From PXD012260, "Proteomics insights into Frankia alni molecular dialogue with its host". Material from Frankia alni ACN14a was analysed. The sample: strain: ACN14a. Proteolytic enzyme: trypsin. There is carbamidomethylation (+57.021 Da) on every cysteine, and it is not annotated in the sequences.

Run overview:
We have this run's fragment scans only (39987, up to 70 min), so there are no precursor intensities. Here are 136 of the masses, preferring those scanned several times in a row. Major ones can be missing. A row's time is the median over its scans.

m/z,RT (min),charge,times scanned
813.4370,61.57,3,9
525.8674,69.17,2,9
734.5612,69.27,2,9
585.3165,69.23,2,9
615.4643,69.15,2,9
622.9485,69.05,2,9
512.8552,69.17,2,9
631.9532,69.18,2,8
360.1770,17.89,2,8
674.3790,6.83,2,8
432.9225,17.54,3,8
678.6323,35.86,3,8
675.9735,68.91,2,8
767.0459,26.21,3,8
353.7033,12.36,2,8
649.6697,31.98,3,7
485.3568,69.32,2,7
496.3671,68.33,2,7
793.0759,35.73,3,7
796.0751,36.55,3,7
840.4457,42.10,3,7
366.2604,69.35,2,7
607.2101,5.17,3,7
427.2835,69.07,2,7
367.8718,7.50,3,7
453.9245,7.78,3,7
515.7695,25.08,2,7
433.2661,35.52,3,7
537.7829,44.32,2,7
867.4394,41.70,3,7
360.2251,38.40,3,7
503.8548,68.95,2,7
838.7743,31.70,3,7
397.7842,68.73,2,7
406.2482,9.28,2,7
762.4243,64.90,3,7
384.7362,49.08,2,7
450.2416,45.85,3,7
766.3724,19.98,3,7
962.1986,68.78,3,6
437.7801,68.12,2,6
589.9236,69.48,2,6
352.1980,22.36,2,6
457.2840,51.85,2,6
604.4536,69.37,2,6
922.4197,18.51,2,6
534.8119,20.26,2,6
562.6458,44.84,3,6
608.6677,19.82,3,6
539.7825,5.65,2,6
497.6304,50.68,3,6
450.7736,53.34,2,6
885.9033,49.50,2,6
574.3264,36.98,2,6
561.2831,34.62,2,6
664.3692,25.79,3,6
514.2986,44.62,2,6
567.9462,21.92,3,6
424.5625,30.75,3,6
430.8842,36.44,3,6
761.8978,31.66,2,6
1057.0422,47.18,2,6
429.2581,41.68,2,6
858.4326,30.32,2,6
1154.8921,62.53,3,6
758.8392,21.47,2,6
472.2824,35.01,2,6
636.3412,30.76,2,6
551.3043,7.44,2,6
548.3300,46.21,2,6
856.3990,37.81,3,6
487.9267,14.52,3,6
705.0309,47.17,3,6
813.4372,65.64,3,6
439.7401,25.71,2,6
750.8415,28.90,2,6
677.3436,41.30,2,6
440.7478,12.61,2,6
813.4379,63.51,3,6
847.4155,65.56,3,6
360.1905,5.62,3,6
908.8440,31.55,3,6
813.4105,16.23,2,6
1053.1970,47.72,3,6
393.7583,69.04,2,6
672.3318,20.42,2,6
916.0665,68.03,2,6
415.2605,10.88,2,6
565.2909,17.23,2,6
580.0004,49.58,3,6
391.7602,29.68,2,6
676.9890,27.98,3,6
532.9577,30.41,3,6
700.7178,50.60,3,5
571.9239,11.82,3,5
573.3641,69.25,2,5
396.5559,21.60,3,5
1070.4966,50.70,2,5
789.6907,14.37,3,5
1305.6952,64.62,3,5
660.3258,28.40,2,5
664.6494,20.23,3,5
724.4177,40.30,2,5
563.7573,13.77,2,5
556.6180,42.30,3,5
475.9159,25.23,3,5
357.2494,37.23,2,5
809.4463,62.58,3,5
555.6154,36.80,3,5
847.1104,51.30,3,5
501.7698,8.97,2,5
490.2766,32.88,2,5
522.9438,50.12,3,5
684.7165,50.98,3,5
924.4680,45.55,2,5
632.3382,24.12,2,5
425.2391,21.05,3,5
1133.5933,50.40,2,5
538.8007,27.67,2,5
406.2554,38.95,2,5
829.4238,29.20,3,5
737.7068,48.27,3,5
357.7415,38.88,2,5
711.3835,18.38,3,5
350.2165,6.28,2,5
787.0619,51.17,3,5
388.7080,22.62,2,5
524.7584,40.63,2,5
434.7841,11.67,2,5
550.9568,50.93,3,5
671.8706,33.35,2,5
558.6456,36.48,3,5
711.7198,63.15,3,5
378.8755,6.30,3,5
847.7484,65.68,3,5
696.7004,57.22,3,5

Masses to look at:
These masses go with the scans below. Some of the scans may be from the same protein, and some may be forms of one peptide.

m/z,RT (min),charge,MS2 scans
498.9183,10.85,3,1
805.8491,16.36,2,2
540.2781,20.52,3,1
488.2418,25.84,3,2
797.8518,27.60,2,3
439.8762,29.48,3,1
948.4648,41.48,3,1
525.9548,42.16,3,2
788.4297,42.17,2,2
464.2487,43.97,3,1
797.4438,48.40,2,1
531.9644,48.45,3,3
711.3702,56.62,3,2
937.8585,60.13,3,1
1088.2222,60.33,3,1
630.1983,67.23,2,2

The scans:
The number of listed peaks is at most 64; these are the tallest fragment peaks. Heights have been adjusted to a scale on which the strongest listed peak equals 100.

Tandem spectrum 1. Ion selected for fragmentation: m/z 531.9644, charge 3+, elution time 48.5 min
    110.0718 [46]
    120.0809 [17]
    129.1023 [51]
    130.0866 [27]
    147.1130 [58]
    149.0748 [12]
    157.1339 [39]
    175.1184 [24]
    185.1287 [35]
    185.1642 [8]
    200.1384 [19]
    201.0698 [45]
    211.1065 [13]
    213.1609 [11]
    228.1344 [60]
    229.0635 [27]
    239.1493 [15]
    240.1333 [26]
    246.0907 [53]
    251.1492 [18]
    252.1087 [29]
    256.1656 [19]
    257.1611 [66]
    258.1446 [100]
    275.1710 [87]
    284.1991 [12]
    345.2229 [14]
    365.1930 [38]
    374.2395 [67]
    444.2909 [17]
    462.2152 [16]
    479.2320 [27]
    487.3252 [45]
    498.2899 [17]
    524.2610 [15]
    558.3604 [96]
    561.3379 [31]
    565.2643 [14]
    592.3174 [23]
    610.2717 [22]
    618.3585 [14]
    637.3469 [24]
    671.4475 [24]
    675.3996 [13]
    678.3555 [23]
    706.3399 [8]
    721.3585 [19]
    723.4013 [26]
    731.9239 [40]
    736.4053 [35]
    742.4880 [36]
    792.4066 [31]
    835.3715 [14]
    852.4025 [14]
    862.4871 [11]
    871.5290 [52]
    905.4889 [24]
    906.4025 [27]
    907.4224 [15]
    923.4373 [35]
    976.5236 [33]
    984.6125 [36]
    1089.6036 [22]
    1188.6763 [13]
Interpreted peaks:
110.07 immonium H
129.10 y1-18
130.09 y1-17
147.11 y1
157.13 internal AI-28
185.13 internal AI
185.16 internal LV-28
200.14 internal NL-28
213.16 internal LV
228.13 internal NL
229.06 b2-17
246.09 b2
251.15 internal HL
252.11 internal NH
256.17 internal AIA
257.16 y2-18
258.14 y2-17
275.17 y2
284.20 internal ALV
365.19 internal LNH
374.24 y3
487.33 y4
558.36 y5
561.34 y10^2
610.27 b5
618.36 y11^2
671.45 y6
706.34 b6-17
723.40 y13-17^2
731.92 y13^2
742.49 y7
835.37 b7-17
852.40 b7
871.53 y8
906.40 b8-17
923.44 b8
984.61 y9
ID: MNLNHLEAIALVQK
Estimated confidence: very high
Competing matches: n/a
Source protein: Triosephosphate isomerase (tpiA, Q0RH07)

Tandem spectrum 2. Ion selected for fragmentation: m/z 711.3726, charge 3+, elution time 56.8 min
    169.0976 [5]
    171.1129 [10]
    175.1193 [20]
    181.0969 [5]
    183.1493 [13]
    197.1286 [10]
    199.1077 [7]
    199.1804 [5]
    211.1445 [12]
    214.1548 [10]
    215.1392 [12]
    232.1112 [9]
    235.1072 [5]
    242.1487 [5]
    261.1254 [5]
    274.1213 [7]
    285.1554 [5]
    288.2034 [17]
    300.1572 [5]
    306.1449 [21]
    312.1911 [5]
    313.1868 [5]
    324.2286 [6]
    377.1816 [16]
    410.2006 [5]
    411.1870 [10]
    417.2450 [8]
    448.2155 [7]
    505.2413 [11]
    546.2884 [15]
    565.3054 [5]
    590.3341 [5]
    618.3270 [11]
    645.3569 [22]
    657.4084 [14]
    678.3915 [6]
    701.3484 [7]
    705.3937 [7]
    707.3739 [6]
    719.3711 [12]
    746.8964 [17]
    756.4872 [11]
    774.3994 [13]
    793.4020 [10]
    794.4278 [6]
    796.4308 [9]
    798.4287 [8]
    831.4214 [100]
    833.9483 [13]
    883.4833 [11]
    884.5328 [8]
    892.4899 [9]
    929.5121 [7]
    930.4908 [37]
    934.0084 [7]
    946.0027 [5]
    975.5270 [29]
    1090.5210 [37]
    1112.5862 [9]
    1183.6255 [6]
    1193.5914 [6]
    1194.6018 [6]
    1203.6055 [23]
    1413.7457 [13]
Interpreted peaks:
171.11 internal GI
175.12 y1
181.10 internal TP-18
183.15 internal PI-28
197.13 internal IT-18
199.11 internal TP
211.14 internal PI
215.14 internal IT
235.11 internal AY
242.15 internal AGI
274.12 internal LC
288.20 y2
306.14 b3
312.19 internal ITP
313.19 internal AAGI
324.23 internal PIL
377.18 b4
417.25 y3
448.22 b5
505.24 b6
546.29 y4
590.33 a7
618.33 b7
645.36 y5
707.37 y12^2
719.37 b8
774.40 y6
831.42 y7
833.95 y15-18^2
929.51 b10
930.49 y8
1090.52 y9
1203.61 y10
1413.75 y12
ID: AAYAAGITPILCVGEVEEIR
Estimated confidence: very high
Competing matches: n/a
Source protein: Triosephosphate isomerase (tpiA, Q0RH07)

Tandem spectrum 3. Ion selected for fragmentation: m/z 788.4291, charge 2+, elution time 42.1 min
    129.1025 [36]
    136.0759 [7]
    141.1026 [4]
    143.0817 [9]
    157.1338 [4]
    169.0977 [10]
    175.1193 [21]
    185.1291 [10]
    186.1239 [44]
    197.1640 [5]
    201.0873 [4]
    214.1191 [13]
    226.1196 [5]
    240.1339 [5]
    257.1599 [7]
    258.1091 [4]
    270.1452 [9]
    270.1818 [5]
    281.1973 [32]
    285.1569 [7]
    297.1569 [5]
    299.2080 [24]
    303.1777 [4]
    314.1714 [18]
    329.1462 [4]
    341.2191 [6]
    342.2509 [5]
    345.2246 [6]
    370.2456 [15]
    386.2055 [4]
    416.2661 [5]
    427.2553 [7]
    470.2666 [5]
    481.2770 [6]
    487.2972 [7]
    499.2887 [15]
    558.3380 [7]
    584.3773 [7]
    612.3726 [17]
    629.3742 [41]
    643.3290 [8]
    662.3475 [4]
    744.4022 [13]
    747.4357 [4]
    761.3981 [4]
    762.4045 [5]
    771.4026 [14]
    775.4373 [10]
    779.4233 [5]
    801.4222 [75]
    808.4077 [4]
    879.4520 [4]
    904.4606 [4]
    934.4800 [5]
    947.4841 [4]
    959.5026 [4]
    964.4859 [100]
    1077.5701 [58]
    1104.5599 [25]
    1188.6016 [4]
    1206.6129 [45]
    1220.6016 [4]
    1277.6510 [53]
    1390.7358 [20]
Interpreted peaks:
136.08 immonium Y
143.08 internal AA
157.13 internal LA-28
169.10 b2-17
175.12 y1
185.13 internal LA
186.12 b2
201.09 internal AE
214.12 internal AAA
258.11 internal DAA
281.20 b3-18
285.16 internal AAAA
299.21 b3
314.17 internal LAE
329.15 internal DAAA
342.25 a4
345.22 y3
370.25 b4
416.27 y4
427.26 internal LAEL
481.28 b5-18
487.30 y5
499.29 b5
558.34 y6
584.38 a6
612.37 b6
629.37 y7
744.40 y8
775.44 b7
779.42 precursor-18^2
801.42 y9
947.48 b9
964.49 y10
1077.57 y11
1188.60 y12-18
1206.61 y12
1277.65 y13
1390.74 y14
ID: GKLAELYGDAAAAGIR
Estimated confidence: very high
Competing matches: n/a
Source protein: Triosephosphate isomerase (tpiA, Q0RH07)

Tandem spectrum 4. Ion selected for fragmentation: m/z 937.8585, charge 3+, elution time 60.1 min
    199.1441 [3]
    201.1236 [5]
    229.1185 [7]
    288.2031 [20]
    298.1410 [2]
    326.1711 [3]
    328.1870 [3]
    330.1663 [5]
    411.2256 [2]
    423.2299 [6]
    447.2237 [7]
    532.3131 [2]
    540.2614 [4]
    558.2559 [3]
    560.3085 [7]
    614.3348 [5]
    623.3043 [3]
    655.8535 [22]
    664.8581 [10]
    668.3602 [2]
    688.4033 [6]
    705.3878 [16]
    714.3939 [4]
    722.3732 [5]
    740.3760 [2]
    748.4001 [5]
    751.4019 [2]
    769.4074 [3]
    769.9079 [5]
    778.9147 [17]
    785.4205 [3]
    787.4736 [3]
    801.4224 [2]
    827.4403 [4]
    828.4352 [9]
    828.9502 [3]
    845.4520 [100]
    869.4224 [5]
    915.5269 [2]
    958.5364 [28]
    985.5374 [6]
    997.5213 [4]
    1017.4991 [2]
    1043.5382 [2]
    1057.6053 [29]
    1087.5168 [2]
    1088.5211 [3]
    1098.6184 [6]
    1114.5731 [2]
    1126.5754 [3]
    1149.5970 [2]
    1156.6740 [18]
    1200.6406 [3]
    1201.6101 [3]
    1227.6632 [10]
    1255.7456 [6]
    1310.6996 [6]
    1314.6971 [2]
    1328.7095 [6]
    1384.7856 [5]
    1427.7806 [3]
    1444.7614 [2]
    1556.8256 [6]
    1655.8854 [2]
Interpreted peaks:
199.14 internal VV
201.12 internal TV
229.12 internal DL
288.20 y2
298.14 internal PAE
328.19 internal VEV
330.17 internal ETV
411.23 internal PAEL
423.23 y7^2
447.22 b4
532.31 a5
558.26 internal PPFTD
560.31 b5
614.33 b11^2
655.85 b12-18^2
664.86 b12^2
688.40 b6
705.39 b13-18^2
714.39 b13^2
748.40 y6
769.91 b14-18^2
778.91 b14^2
827.44 y7-18
845.45 y7
958.54 y8
985.54 b9
1057.61 y9
1098.62 b10
1156.67 y10
1227.66 b11
1255.75 y11
1310.70 b12-18
1328.71 b12
1384.79 y12
1427.78 b13
1556.83 b14
1655.89 b15
ID: IAFDLKPAELETVEVVVIPPFTDLR
Estimated confidence: very high
Competing matches: n/a
Source protein: Triosephosphate isomerase (tpiA, Q0RH07)

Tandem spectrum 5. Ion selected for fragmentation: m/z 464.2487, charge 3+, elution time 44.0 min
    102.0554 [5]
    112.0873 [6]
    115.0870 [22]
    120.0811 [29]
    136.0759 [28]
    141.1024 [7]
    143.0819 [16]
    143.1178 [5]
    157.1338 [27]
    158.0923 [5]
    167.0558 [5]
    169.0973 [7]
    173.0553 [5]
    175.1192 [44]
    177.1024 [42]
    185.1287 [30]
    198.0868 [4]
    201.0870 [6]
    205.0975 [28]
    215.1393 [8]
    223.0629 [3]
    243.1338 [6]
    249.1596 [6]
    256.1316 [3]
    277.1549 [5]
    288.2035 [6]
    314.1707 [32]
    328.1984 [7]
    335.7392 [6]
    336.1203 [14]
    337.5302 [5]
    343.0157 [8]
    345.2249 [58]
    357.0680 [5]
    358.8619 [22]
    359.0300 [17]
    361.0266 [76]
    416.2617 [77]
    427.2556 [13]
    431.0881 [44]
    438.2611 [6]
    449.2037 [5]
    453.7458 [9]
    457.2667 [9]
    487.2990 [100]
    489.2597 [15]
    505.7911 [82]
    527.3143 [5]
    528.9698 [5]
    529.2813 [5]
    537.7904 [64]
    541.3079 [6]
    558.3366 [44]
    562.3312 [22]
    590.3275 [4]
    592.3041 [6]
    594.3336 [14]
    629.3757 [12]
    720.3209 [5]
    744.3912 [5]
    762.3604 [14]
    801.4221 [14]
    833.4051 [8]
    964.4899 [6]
Against scan 3, this peptide measures about 185.12 Da lighter. Shared peaks include scan 3's y1, y3, y4, y5, y6, y7, y9 and y10. Moved by the same mass: scan 3's b4 to 185.13 (b2 here), b5 to 314.17 (b3 here), b6 to 427.26 (b4 here), b9 to 762.36 (b7 here).
Interpreted peaks:
102.06 immonium E
112.09 immonium R-17
115.09 internal AA-28
136.08 immonium Y
143.08 internal AA
157.13 a2
158.09 y1-17
173.06 internal GD
175.12 y1
185.13 b2
201.09 internal AE
215.14 internal EL-28
243.13 internal EL
249.16 internal LY-28
277.15 internal LY
288.20 y2
314.17 b3
328.20 y3-17
336.12 internal YGD
345.22 y3
416.26 y4
427.26 b4
449.20 internal LYGD
487.30 y5
541.31 y6-17
558.34 y6
629.38 y7
762.36 b7
801.42 y9
833.41 b8
964.49 y10
ID: LAELYGDAAAAGIR
Estimated confidence: very high
Competing matches: n/a
Source protein: Triosephosphate isomerase (tpiA, Q0RH07)

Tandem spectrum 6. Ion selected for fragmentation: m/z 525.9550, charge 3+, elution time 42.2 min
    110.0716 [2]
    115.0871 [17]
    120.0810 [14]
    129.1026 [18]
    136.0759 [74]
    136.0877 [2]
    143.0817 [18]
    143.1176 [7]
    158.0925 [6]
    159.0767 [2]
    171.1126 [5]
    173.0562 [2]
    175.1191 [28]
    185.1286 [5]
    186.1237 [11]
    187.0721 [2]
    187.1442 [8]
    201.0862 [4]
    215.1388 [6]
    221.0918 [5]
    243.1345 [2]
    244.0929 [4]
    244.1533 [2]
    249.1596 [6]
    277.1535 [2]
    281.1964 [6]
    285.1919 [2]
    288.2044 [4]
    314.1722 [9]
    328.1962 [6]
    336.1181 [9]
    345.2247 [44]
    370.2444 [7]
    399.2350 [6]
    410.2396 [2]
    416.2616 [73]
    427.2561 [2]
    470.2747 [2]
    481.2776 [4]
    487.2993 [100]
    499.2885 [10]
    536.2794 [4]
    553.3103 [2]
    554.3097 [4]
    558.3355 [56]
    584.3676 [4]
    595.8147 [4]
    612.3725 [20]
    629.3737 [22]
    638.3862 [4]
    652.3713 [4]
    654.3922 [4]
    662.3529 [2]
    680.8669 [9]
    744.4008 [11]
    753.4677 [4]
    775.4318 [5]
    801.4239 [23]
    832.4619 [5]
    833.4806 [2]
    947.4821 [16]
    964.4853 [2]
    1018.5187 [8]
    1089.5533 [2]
The same neutral mass as scan 3, at another charge and at about the same time. Recurring here: that scan's y3, y4, y5, y6, y7, y8, y9 and y10.
Interpreted peaks:
115.09 internal AA-28
136.08 immonium Y
143.08 internal AA
143.12 internal GI-28
158.09 y1-17
159.08 internal DA-28
171.11 internal GI
173.06 internal GD
175.12 y1
185.13 internal LA
186.12 b2
187.07 internal DA
201.09 internal AE
215.14 internal EL-28
221.09 internal YG
243.13 internal EL
244.09 internal GDA
244.15 y5^2
249.16 internal LY-28
277.15 internal LY
281.20 b3-18
288.20 y2
314.17 internal LAE
328.20 y3-17
336.12 internal YGD
345.22 y3
370.24 b4
399.24 y4-17
416.26 y4
427.26 internal LAEL
470.27 y5-17
481.28 b5-18
487.30 y5
499.29 b5
536.28 b11-18^2
558.34 y6
612.37 b6
629.37 y7
744.40 y8
775.43 b7
801.42 y9
832.46 b8
947.48 b9
964.49 y10
1018.52 b10
1089.55 b11
ID: GKLAELYGDAAAAGIR
Estimated confidence: very high
Competing matches: n/a
Source protein: Triosephosphate isomerase (tpiA, Q0RH07)

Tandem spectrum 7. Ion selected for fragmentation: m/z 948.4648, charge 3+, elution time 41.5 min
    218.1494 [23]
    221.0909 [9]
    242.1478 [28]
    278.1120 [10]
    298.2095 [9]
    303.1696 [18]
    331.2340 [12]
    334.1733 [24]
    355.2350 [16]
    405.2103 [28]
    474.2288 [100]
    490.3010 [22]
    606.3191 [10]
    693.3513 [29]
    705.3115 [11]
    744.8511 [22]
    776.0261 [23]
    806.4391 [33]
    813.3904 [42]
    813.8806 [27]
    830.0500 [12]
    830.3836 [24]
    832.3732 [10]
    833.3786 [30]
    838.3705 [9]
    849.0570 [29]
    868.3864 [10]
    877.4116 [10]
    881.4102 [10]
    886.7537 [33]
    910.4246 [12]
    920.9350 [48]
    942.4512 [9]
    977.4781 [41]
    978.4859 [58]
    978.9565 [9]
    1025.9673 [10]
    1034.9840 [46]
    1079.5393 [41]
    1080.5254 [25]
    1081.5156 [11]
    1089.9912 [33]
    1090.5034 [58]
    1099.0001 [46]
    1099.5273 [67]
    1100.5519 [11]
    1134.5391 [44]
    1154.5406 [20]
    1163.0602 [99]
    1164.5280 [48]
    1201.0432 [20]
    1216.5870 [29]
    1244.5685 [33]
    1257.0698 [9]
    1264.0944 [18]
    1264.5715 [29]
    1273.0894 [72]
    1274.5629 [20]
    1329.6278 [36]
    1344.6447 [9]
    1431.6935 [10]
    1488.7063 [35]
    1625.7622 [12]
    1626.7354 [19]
Interpreted peaks:
218.15 y2
221.09 internal GY
242.15 internal ALG
278.11 internal GYG
298.21 b3
331.23 y3
334.17 internal LGY
355.24 b4
405.21 internal ALGY
606.32 y6
693.35 y7
744.85 y16^2
806.44 y8
813.39 y17^2
849.06 y26^3
877.41 y18^2
886.75 y27^3
920.94 y19^2
942.45 precursor-17^3
977.48 y20^2
978.49 y10
1025.97 y21-18^2
1034.98 y21^2
1079.54 y11
1090.50 y22-17^2
1099.00 y22^2
1134.54 y23^2
1154.54 y24-17^2
1163.06 y24^2
1216.59 y12
1244.57 y25^2
1264.09 y26-18^2
1264.57 y26-17^2
1273.09 y26^2
1329.63 y27^2
1344.64 y14
1431.69 y15
1488.71 y16
1625.76 y17
ID: LALGYGAQDLSQHGSGAHTGDISGSMLAK with an M+1 precursor
Estimated confidence: very high
Competing matches: n/a
Source protein: Triosephosphate isomerase (tpiA, Q0RH07)

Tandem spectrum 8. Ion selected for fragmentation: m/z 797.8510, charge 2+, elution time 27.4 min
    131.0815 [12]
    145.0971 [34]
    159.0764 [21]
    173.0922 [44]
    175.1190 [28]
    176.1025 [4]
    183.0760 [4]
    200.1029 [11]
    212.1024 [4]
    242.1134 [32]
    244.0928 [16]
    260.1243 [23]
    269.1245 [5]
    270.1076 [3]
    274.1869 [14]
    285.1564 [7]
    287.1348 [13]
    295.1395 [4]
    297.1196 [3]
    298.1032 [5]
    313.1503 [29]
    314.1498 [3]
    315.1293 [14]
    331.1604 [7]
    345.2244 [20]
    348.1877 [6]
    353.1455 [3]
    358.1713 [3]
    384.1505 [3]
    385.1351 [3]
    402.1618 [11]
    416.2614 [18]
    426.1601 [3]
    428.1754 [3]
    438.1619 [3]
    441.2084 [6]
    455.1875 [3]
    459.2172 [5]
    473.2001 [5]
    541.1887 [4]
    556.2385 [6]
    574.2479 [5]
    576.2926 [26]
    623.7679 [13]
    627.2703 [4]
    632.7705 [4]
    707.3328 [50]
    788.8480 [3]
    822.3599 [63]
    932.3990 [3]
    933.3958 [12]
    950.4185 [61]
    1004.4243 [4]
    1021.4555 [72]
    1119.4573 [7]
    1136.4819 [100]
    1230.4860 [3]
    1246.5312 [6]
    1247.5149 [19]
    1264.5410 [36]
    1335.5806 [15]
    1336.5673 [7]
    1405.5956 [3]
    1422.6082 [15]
Interpreted peaks:
131.08 internal AS-28
145.10 a2
159.08 internal AS
173.09 b2
175.12 y1
200.10 internal AQ
242.11 b3-18
244.09 internal QD
260.12 b3
269.12 internal SAQ-18
274.19 y2
287.13 internal SAQ
313.15 b4-18
315.13 internal AQD
331.16 b4
345.22 y3
358.17 internal ASAQ
402.16 internal SAQD
416.26 y4
441.21 b5-18
459.22 b5
556.24 b6-18
574.25 b6
576.29 y5
623.77 y11-18^2
627.27 b7-18
632.77 y11^2
707.33 y6
788.85 precursor-18^2
822.36 y7
932.40 y8-18
933.40 y8-17
950.42 y8
1004.42 y9-17
1021.46 y9
1119.46 y10-17
1136.48 y10
1246.53 y11-18
1247.51 y11-17
1264.54 y11
1335.58 y12
1405.60 y13-17
1422.61 y13
ID: TASAQDAQDMCAAVR
Estimated confidence: very high
Competing matches: n/a
Source protein: Triosephosphate isomerase (tpiA, Q0RH07)

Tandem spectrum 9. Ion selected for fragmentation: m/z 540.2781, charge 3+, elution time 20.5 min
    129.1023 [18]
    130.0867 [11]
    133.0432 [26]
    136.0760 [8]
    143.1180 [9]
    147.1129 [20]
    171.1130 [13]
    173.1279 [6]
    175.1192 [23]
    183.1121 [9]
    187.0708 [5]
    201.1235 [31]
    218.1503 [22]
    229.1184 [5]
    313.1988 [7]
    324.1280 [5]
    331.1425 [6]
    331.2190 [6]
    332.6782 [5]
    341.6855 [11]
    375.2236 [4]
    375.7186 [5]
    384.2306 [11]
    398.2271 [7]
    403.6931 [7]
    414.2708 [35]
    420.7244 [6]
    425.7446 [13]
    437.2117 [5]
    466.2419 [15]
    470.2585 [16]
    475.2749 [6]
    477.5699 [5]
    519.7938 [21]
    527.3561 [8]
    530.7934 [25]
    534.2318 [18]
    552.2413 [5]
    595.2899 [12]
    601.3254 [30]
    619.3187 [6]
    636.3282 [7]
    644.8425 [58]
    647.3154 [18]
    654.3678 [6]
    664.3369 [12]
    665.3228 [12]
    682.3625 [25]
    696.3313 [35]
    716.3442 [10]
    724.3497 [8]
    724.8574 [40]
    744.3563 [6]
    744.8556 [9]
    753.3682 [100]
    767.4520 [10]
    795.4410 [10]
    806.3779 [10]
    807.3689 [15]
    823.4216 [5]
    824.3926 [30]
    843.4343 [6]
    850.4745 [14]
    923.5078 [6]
Interpreted peaks:
133.04 immonium C(cam)
136.08 immonium Y
143.12 a2
171.11 b2
175.12 y1
331.14 b3
331.22 y2
420.72 y7^2
470.26 y8^2
519.79 y9^2
601.33 y10^2
636.33 y11-17^2
644.84 y11^2
716.34 y12-17^2
724.35 y6-17
724.86 y12^2
744.36 y13-18^2
744.86 y13-17^2
753.37 y13^2
823.42 y7-17
ID: LGCSYVVVGHSERR
Estimated confidence: very high
Competing matches: n/a
Source protein: Triosephosphate isomerase (tpiA, Q0RH07)

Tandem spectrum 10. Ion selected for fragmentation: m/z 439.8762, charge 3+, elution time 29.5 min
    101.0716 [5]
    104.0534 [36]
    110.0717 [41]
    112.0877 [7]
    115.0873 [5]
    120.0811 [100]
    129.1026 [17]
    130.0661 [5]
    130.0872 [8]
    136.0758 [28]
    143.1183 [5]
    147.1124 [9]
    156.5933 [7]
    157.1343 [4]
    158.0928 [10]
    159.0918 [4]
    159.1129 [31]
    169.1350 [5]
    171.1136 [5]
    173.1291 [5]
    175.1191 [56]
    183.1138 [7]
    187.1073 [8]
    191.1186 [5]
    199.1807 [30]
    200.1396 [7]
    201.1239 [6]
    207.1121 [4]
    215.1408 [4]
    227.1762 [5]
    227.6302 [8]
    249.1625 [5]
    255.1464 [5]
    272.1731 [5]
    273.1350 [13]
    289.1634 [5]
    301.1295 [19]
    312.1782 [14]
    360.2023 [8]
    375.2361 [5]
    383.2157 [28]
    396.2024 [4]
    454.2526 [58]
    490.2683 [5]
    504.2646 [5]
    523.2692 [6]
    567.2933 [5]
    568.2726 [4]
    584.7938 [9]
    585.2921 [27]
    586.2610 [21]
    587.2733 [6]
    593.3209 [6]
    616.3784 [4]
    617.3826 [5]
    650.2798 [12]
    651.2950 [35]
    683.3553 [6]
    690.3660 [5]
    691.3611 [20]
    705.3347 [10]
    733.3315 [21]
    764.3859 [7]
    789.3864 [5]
Interpreted peaks:
104.05 immonium M
110.07 immonium H
112.09 immonium R-17
120.08 immonium F
136.08 immonium Y
156.59 y2^2
158.09 y1-17
175.12 y1
227.63 y4^2
273.14 a2
301.13 b2
312.18 y2
383.22 y3
396.20 b3-18
454.25 y4
568.27 y5-17
585.29 y5
586.26 b5
705.33 a6
733.33 b6
789.39 y7
ID: HYIDGFMAAHR
Estimated confidence: very high
Competing matches: n/a
Source protein: Methyltransferase (FRAAL4484, Q0RHA5)

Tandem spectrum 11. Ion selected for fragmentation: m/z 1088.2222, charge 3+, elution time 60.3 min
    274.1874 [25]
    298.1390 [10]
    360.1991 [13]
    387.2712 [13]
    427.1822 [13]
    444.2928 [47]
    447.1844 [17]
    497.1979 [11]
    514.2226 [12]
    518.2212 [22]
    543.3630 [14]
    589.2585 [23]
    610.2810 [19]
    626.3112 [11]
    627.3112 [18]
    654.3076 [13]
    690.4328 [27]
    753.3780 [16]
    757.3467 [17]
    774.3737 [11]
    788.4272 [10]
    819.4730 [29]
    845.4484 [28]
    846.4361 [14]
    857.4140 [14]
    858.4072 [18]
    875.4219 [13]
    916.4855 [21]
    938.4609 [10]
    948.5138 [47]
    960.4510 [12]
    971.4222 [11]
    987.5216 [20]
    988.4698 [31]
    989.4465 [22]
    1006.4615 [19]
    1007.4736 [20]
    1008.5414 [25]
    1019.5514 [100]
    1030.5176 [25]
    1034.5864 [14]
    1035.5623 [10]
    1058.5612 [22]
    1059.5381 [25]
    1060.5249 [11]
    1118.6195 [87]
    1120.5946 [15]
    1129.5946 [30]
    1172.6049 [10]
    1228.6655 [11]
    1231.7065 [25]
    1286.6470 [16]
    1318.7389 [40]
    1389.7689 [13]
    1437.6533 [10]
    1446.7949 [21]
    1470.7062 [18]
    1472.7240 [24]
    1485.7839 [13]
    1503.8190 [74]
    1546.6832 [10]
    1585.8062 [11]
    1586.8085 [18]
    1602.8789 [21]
Interpreted peaks:
274.19 y2
387.27 y3
427.18 internal PDVD
444.29 y4
497.20 b6-17
514.22 b6
543.36 y5
610.28 b7-17
627.31 b7
690.43 y6
757.35 b8-17
774.37 b8
819.47 y7
857.41 b9-18
858.41 b9-17
875.42 b9
948.51 y8
989.45 b10-17
1006.46 b10
1007.47 b10+i
1019.55 y9
1118.62 y10
1231.71 y11
1318.74 y12
1389.77 y13
1446.79 y14
1503.82 y15
1546.68 b16
1586.81 y32-18^2
1602.88 y16
ID: AANAGELFTMPDVDGGLVGGASLVAEEFVGIVR with an M+1 precursor
Estimated confidence: very high
Competing matches: n/a
Source protein: Triosephosphate isomerase (tpiA, Q0RH07)

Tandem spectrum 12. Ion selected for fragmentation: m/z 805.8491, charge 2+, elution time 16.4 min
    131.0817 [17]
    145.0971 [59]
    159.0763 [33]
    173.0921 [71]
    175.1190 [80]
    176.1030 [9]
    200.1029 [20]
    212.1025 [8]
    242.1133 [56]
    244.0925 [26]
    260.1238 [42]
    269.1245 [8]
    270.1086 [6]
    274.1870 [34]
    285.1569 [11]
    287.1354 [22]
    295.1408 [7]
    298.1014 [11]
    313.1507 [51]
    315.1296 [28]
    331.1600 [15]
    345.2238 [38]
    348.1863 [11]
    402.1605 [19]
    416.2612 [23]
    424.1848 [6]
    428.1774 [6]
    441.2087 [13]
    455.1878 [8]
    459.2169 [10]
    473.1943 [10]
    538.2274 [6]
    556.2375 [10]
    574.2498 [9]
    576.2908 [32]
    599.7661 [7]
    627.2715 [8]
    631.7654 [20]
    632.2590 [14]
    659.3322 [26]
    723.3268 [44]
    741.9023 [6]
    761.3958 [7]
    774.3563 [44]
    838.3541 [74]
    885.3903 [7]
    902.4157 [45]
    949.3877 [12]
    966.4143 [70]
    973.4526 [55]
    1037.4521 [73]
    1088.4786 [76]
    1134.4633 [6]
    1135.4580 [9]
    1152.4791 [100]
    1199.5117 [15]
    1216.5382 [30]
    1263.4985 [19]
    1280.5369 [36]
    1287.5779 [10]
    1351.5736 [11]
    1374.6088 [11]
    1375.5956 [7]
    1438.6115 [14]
Relative to scan 8, the neutral mass is about 16.00 Da heavier. The peaks in common include that scan's b4, b5, b6, y1, y2, y3, y4 and y5. Moved by the same mass: that scan's y6 to 723.33, y7 to 838.35, y8 to 966.41, y9 to 1037.45, y10 to 1152.48.
Interpreted peaks:
131.08 internal AS-28
145.10 a2
159.08 internal AS
173.09 b2
175.12 y1
200.10 internal AQ
242.11 b3-18
244.09 internal QD
260.12 b3
269.12 internal SAQ-18
274.19 y2
287.14 internal SAQ
313.15 b4-18
315.13 internal AQD
331.16 b4
345.22 y3
402.16 internal SAQD
416.26 y4
441.21 b5-18
459.22 b5
556.24 b6-18
574.25 b6
576.29 y5
627.27 b7-18
631.77 y11-18^2
632.26 y11-17^2
659.33 y6-64
723.33 y6
774.36 y7-64
838.35 y7
902.42 y8-64
949.39 y8-17
966.41 y8
973.45 y9-64
1037.45 y9
1088.48 y10-64
1134.46 y10-18
1135.46 y10-17
1152.48 y10
1216.54 y11-64
1263.50 y11-17
1280.54 y11
1287.58 y12-64
1351.57 y12
1374.61 y13-64
1438.61 y13
ID: TASAQDAQDM(+15.99)CAAVR
Estimated confidence: very high
Competing matches: n/a
Source protein: Triosephosphate isomerase (tpiA, Q0RH07)

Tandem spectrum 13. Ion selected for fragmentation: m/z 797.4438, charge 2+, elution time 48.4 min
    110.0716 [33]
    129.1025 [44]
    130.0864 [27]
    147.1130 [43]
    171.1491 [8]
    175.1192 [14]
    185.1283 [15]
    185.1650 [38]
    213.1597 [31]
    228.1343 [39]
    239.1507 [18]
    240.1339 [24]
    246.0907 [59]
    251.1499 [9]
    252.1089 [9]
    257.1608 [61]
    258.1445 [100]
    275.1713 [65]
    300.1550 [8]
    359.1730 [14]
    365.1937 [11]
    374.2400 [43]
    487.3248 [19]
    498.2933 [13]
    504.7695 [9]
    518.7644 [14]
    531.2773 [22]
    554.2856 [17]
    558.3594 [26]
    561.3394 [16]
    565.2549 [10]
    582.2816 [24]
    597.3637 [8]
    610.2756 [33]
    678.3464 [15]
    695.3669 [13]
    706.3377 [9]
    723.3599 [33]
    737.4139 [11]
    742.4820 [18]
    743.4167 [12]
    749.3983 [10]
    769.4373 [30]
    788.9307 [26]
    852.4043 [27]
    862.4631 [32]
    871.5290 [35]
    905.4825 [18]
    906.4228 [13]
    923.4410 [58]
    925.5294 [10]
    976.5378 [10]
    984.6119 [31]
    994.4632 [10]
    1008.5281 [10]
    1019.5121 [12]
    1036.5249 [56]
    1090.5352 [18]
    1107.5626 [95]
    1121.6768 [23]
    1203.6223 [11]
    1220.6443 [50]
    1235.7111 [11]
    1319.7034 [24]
Same neutral mass as scan 1, at another charge and at about the same time. Recurring here: scan 1's y2, y3, y4, y5, y7, y8, y9 and y10^2.
Interpreted peaks:
110.07 immonium H
129.10 y1-18
130.09 y1-17
147.11 y1
185.13 internal AI
185.17 internal LV-28
213.16 internal LV
228.13 internal NL
246.09 b2
251.15 internal HL
252.11 internal NH
257.16 y2-18
258.14 y2-17
275.17 y2
359.17 b3
365.19 internal LNH
374.24 y3
487.32 y4
518.76 b9^2
554.29 b10^2
558.36 y5
561.34 y10^2
582.28 a5
610.28 b5
695.37 a6
706.34 b6-17
723.36 b6
742.48 y7
788.93 precursor-17^2
852.40 b7
871.53 y8
906.42 b8-17
923.44 b8
984.61 y9
1008.53 a9
1036.52 b9
1090.54 b10-17
1107.56 b10
1121.68 y10
1203.62 b11-17
1220.64 b11
1235.71 y11
1319.70 b12
ID: MNLNHLEAIALVQK
Estimated confidence: very high
Competing matches: n/a
Source protein: Triosephosphate isomerase (tpiA, Q0RH07)

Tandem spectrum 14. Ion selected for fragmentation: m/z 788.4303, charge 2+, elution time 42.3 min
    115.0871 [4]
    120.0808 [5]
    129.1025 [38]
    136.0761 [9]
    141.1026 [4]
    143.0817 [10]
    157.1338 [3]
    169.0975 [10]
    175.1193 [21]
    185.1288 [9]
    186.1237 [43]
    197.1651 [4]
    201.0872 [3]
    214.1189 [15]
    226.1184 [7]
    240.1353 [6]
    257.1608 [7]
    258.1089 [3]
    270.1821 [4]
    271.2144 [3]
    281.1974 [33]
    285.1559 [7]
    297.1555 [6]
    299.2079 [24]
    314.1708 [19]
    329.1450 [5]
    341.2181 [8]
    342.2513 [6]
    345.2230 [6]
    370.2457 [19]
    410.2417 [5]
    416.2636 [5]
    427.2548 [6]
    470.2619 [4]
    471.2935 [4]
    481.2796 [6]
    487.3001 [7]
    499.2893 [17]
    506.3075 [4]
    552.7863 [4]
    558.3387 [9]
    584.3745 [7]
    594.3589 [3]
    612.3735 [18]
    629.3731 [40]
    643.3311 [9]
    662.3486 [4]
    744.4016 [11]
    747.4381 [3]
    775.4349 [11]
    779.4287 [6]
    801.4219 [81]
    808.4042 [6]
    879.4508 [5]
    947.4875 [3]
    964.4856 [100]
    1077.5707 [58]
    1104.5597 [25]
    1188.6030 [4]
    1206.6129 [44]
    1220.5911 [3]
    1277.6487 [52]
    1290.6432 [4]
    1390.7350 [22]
Same precursor as scan 3 and at about the same time. Recurring here: scan 3's y7, y8, y9, y10, y11, y12, y13 and y14.
Interpreted peaks:
115.09 internal AA-28
136.08 immonium Y
143.08 internal AA
157.13 internal LA-28
169.10 b2-17
175.12 y1
185.13 internal LA
186.12 b2
201.09 internal AE
214.12 internal AAA
258.11 internal DAA
271.21 a3
281.20 b3-18
285.16 internal AAAA
299.21 b3
314.17 internal LAE
329.15 internal DAAA
342.25 a4
345.22 y3
370.25 b4
416.26 y4
427.25 internal LAEL
471.29 a5
481.28 b5-18
487.30 y5
499.29 b5
558.34 y6
584.37 a6
594.36 b6-18
612.37 b6
629.37 y7
744.40 y8
747.44 a7
775.43 b7
779.43 precursor-18^2
801.42 y9
947.49 b9
964.49 y10
1077.57 y11
1188.60 y12-18
1206.61 y12
1277.65 y13
1390.74 y14
ID: GKLAELYGDAAAAGIR
Estimated confidence: very high
Competing matches: n/a
Source protein: Triosephosphate isomerase (tpiA, Q0RH07)

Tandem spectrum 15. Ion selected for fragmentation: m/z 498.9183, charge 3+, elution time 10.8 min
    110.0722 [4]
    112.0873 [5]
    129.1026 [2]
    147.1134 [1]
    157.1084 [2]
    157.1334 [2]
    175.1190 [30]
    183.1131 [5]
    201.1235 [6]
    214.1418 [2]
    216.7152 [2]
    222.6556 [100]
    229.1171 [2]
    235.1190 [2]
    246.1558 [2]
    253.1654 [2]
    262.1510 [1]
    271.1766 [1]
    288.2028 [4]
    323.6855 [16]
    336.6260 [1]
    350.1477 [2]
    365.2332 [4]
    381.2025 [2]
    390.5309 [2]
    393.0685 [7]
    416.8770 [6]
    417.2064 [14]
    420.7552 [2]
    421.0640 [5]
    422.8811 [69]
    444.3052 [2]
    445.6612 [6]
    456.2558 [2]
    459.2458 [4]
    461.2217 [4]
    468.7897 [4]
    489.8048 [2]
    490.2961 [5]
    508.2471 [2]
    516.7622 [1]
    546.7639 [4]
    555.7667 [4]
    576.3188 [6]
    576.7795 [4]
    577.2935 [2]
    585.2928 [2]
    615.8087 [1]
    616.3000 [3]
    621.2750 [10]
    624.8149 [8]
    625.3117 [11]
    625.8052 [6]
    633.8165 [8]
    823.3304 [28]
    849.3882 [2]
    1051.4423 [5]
Interpreted peaks:
110.07 immonium H
112.09 immonium R-17
157.11 y1-18
175.12 y1
201.12 a2
214.14 y3-17^2
222.66 y3^2
229.12 b2
235.12 internal PH
323.69 y5^2
350.15 internal DPH
381.20 y6^2
390.53 y9^3
422.88 y10^3
444.31 y3
459.25 y7^2
461.22 y11^3
508.25 y8-17^2
516.76 y8^2
576.78 y9-17^2
585.29 y9^2
621.28 internal PHDRD
624.81 y10-18^2
625.31 y10-17^2
633.82 y10^2
849.39 b7
1051.44 b9
ID: LDPHDRDSDLRR
Estimated confidence: very high
Competing matches: n/a
Source protein: Methyltransferase (FRAAL4484, Q0RHA5)

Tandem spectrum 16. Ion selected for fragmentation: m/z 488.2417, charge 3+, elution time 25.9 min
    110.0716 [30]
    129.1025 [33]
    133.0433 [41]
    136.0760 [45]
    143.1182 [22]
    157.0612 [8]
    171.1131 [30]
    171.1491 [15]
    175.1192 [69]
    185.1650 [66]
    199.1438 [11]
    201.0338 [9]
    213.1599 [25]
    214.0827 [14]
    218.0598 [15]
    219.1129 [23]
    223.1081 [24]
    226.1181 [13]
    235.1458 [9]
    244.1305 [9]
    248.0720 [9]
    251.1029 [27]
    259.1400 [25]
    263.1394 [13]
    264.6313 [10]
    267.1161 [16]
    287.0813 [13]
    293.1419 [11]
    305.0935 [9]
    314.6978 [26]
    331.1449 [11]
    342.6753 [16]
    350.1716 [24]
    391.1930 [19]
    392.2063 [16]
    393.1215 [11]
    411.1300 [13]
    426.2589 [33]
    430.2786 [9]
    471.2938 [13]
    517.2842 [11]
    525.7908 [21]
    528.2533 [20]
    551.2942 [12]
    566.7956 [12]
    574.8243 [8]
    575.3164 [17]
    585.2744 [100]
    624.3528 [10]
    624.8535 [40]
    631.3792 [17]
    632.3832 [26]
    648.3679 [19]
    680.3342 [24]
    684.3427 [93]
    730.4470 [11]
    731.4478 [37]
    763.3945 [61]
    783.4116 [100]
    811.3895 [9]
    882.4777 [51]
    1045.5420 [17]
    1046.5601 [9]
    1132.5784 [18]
Compared with scan 9, this peptide measures about 156.11 Da lighter. The peaks in common include that scan's b2, b3 and y1. Shifted by that mass, divided by the ion's charge: that scan's y7^2 to 342.68 (y6^2 here), y8^2 to 392.21 (y7^2 here), y11^2 to 566.80 (y10^2 here).
Interpreted peaks:
110.07 immonium H
133.04 immonium C(cam)
136.08 immonium Y
143.12 a2
171.11 b2
171.15 internal VV-28
175.12 y1
199.14 internal VV
218.06 internal GC
223.11 internal SY-28
235.15 internal YV-28
248.07 internal CS
251.10 internal SY
263.14 internal YV
264.63 y4^2
287.08 internal GCS-18
293.14 y5^2
305.09 internal GCS
331.14 b3
342.68 y6^2
350.17 internal SYV
391.19 y3
392.21 y7^2
528.25 y4
566.80 y10^2
585.27 y5
684.34 y6
783.41 y7
882.48 y8
1045.54 y9
1132.58 y10
ID: LGCSYVVVGHSER
Estimated confidence: very high
Competing matches: n/a
Source protein: Triosephosphate isomerase (tpiA, Q0RH07)

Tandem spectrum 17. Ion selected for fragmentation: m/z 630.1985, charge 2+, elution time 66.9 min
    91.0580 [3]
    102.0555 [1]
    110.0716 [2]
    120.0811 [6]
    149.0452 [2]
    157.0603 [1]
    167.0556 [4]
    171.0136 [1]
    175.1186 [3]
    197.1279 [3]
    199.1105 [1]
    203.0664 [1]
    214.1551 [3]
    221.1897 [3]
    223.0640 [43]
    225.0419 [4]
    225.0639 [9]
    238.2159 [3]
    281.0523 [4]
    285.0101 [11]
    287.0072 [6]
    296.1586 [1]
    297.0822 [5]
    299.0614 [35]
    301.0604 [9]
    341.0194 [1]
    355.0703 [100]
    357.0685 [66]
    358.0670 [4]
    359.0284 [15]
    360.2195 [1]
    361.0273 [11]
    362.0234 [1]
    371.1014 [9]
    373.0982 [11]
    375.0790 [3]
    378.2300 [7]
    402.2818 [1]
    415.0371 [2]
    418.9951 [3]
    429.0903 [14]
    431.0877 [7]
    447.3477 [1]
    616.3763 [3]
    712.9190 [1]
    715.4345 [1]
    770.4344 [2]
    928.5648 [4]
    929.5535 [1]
Interpreted peaks: none made
ID: none found

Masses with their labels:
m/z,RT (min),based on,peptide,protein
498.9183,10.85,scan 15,LDPHDRDSDLRR,Methyltransferase (Q0RHA5)
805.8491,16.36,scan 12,TASAQDAQDM(+15.99)CAAVR,tpiA
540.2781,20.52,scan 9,LGCSYVVVGHSERR,tpiA
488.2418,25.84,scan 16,LGCSYVVVGHSER,tpiA
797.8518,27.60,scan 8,TASAQDAQDMCAAVR,tpiA
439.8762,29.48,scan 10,HYIDGFMAAHR,Methyltransferase (Q0RHA5)
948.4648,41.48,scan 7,LALGYGAQDLSQHGSGAHTGDISGSMLAK with an M+1 precursor,tpiA
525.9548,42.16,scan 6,GKLAELYGDAAAAGIR,tpiA
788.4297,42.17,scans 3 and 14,GKLAELYGDAAAAGIR,tpiA
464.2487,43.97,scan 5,LAELYGDAAAAGIR,tpiA
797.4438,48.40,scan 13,MNLNHLEAIALVQK,tpiA
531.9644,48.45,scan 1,MNLNHLEAIALVQK,tpiA
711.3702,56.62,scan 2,AAYAAGITPILCVGEVEEIR,tpiA
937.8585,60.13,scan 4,IAFDLKPAELETVEVVVIPPFTDLR,tpiA
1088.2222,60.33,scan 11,AANAGELFTMPDVDGGLVGGASLVAEEFVGIVR with an M+1 precursor,tpiA
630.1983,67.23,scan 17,unknown,-

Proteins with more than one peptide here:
- Scans 1, 2, 3, 4, 5, 6, 7, 8, 9, 11, 12, 13, 14 and 16: 10 peptides of Triosephosphate isomerase (tpiA, Q0RH07). These scans cover residues 39-77, 88-130, 146-165, 208-238 and 247-279 of its 284 residues.
- Scans 10 and 15: 2 peptides of Methyltransferase (FRAAL4484, Q0RHA5). These scans cover residues 27-37 and 133-144 of its 209 residues.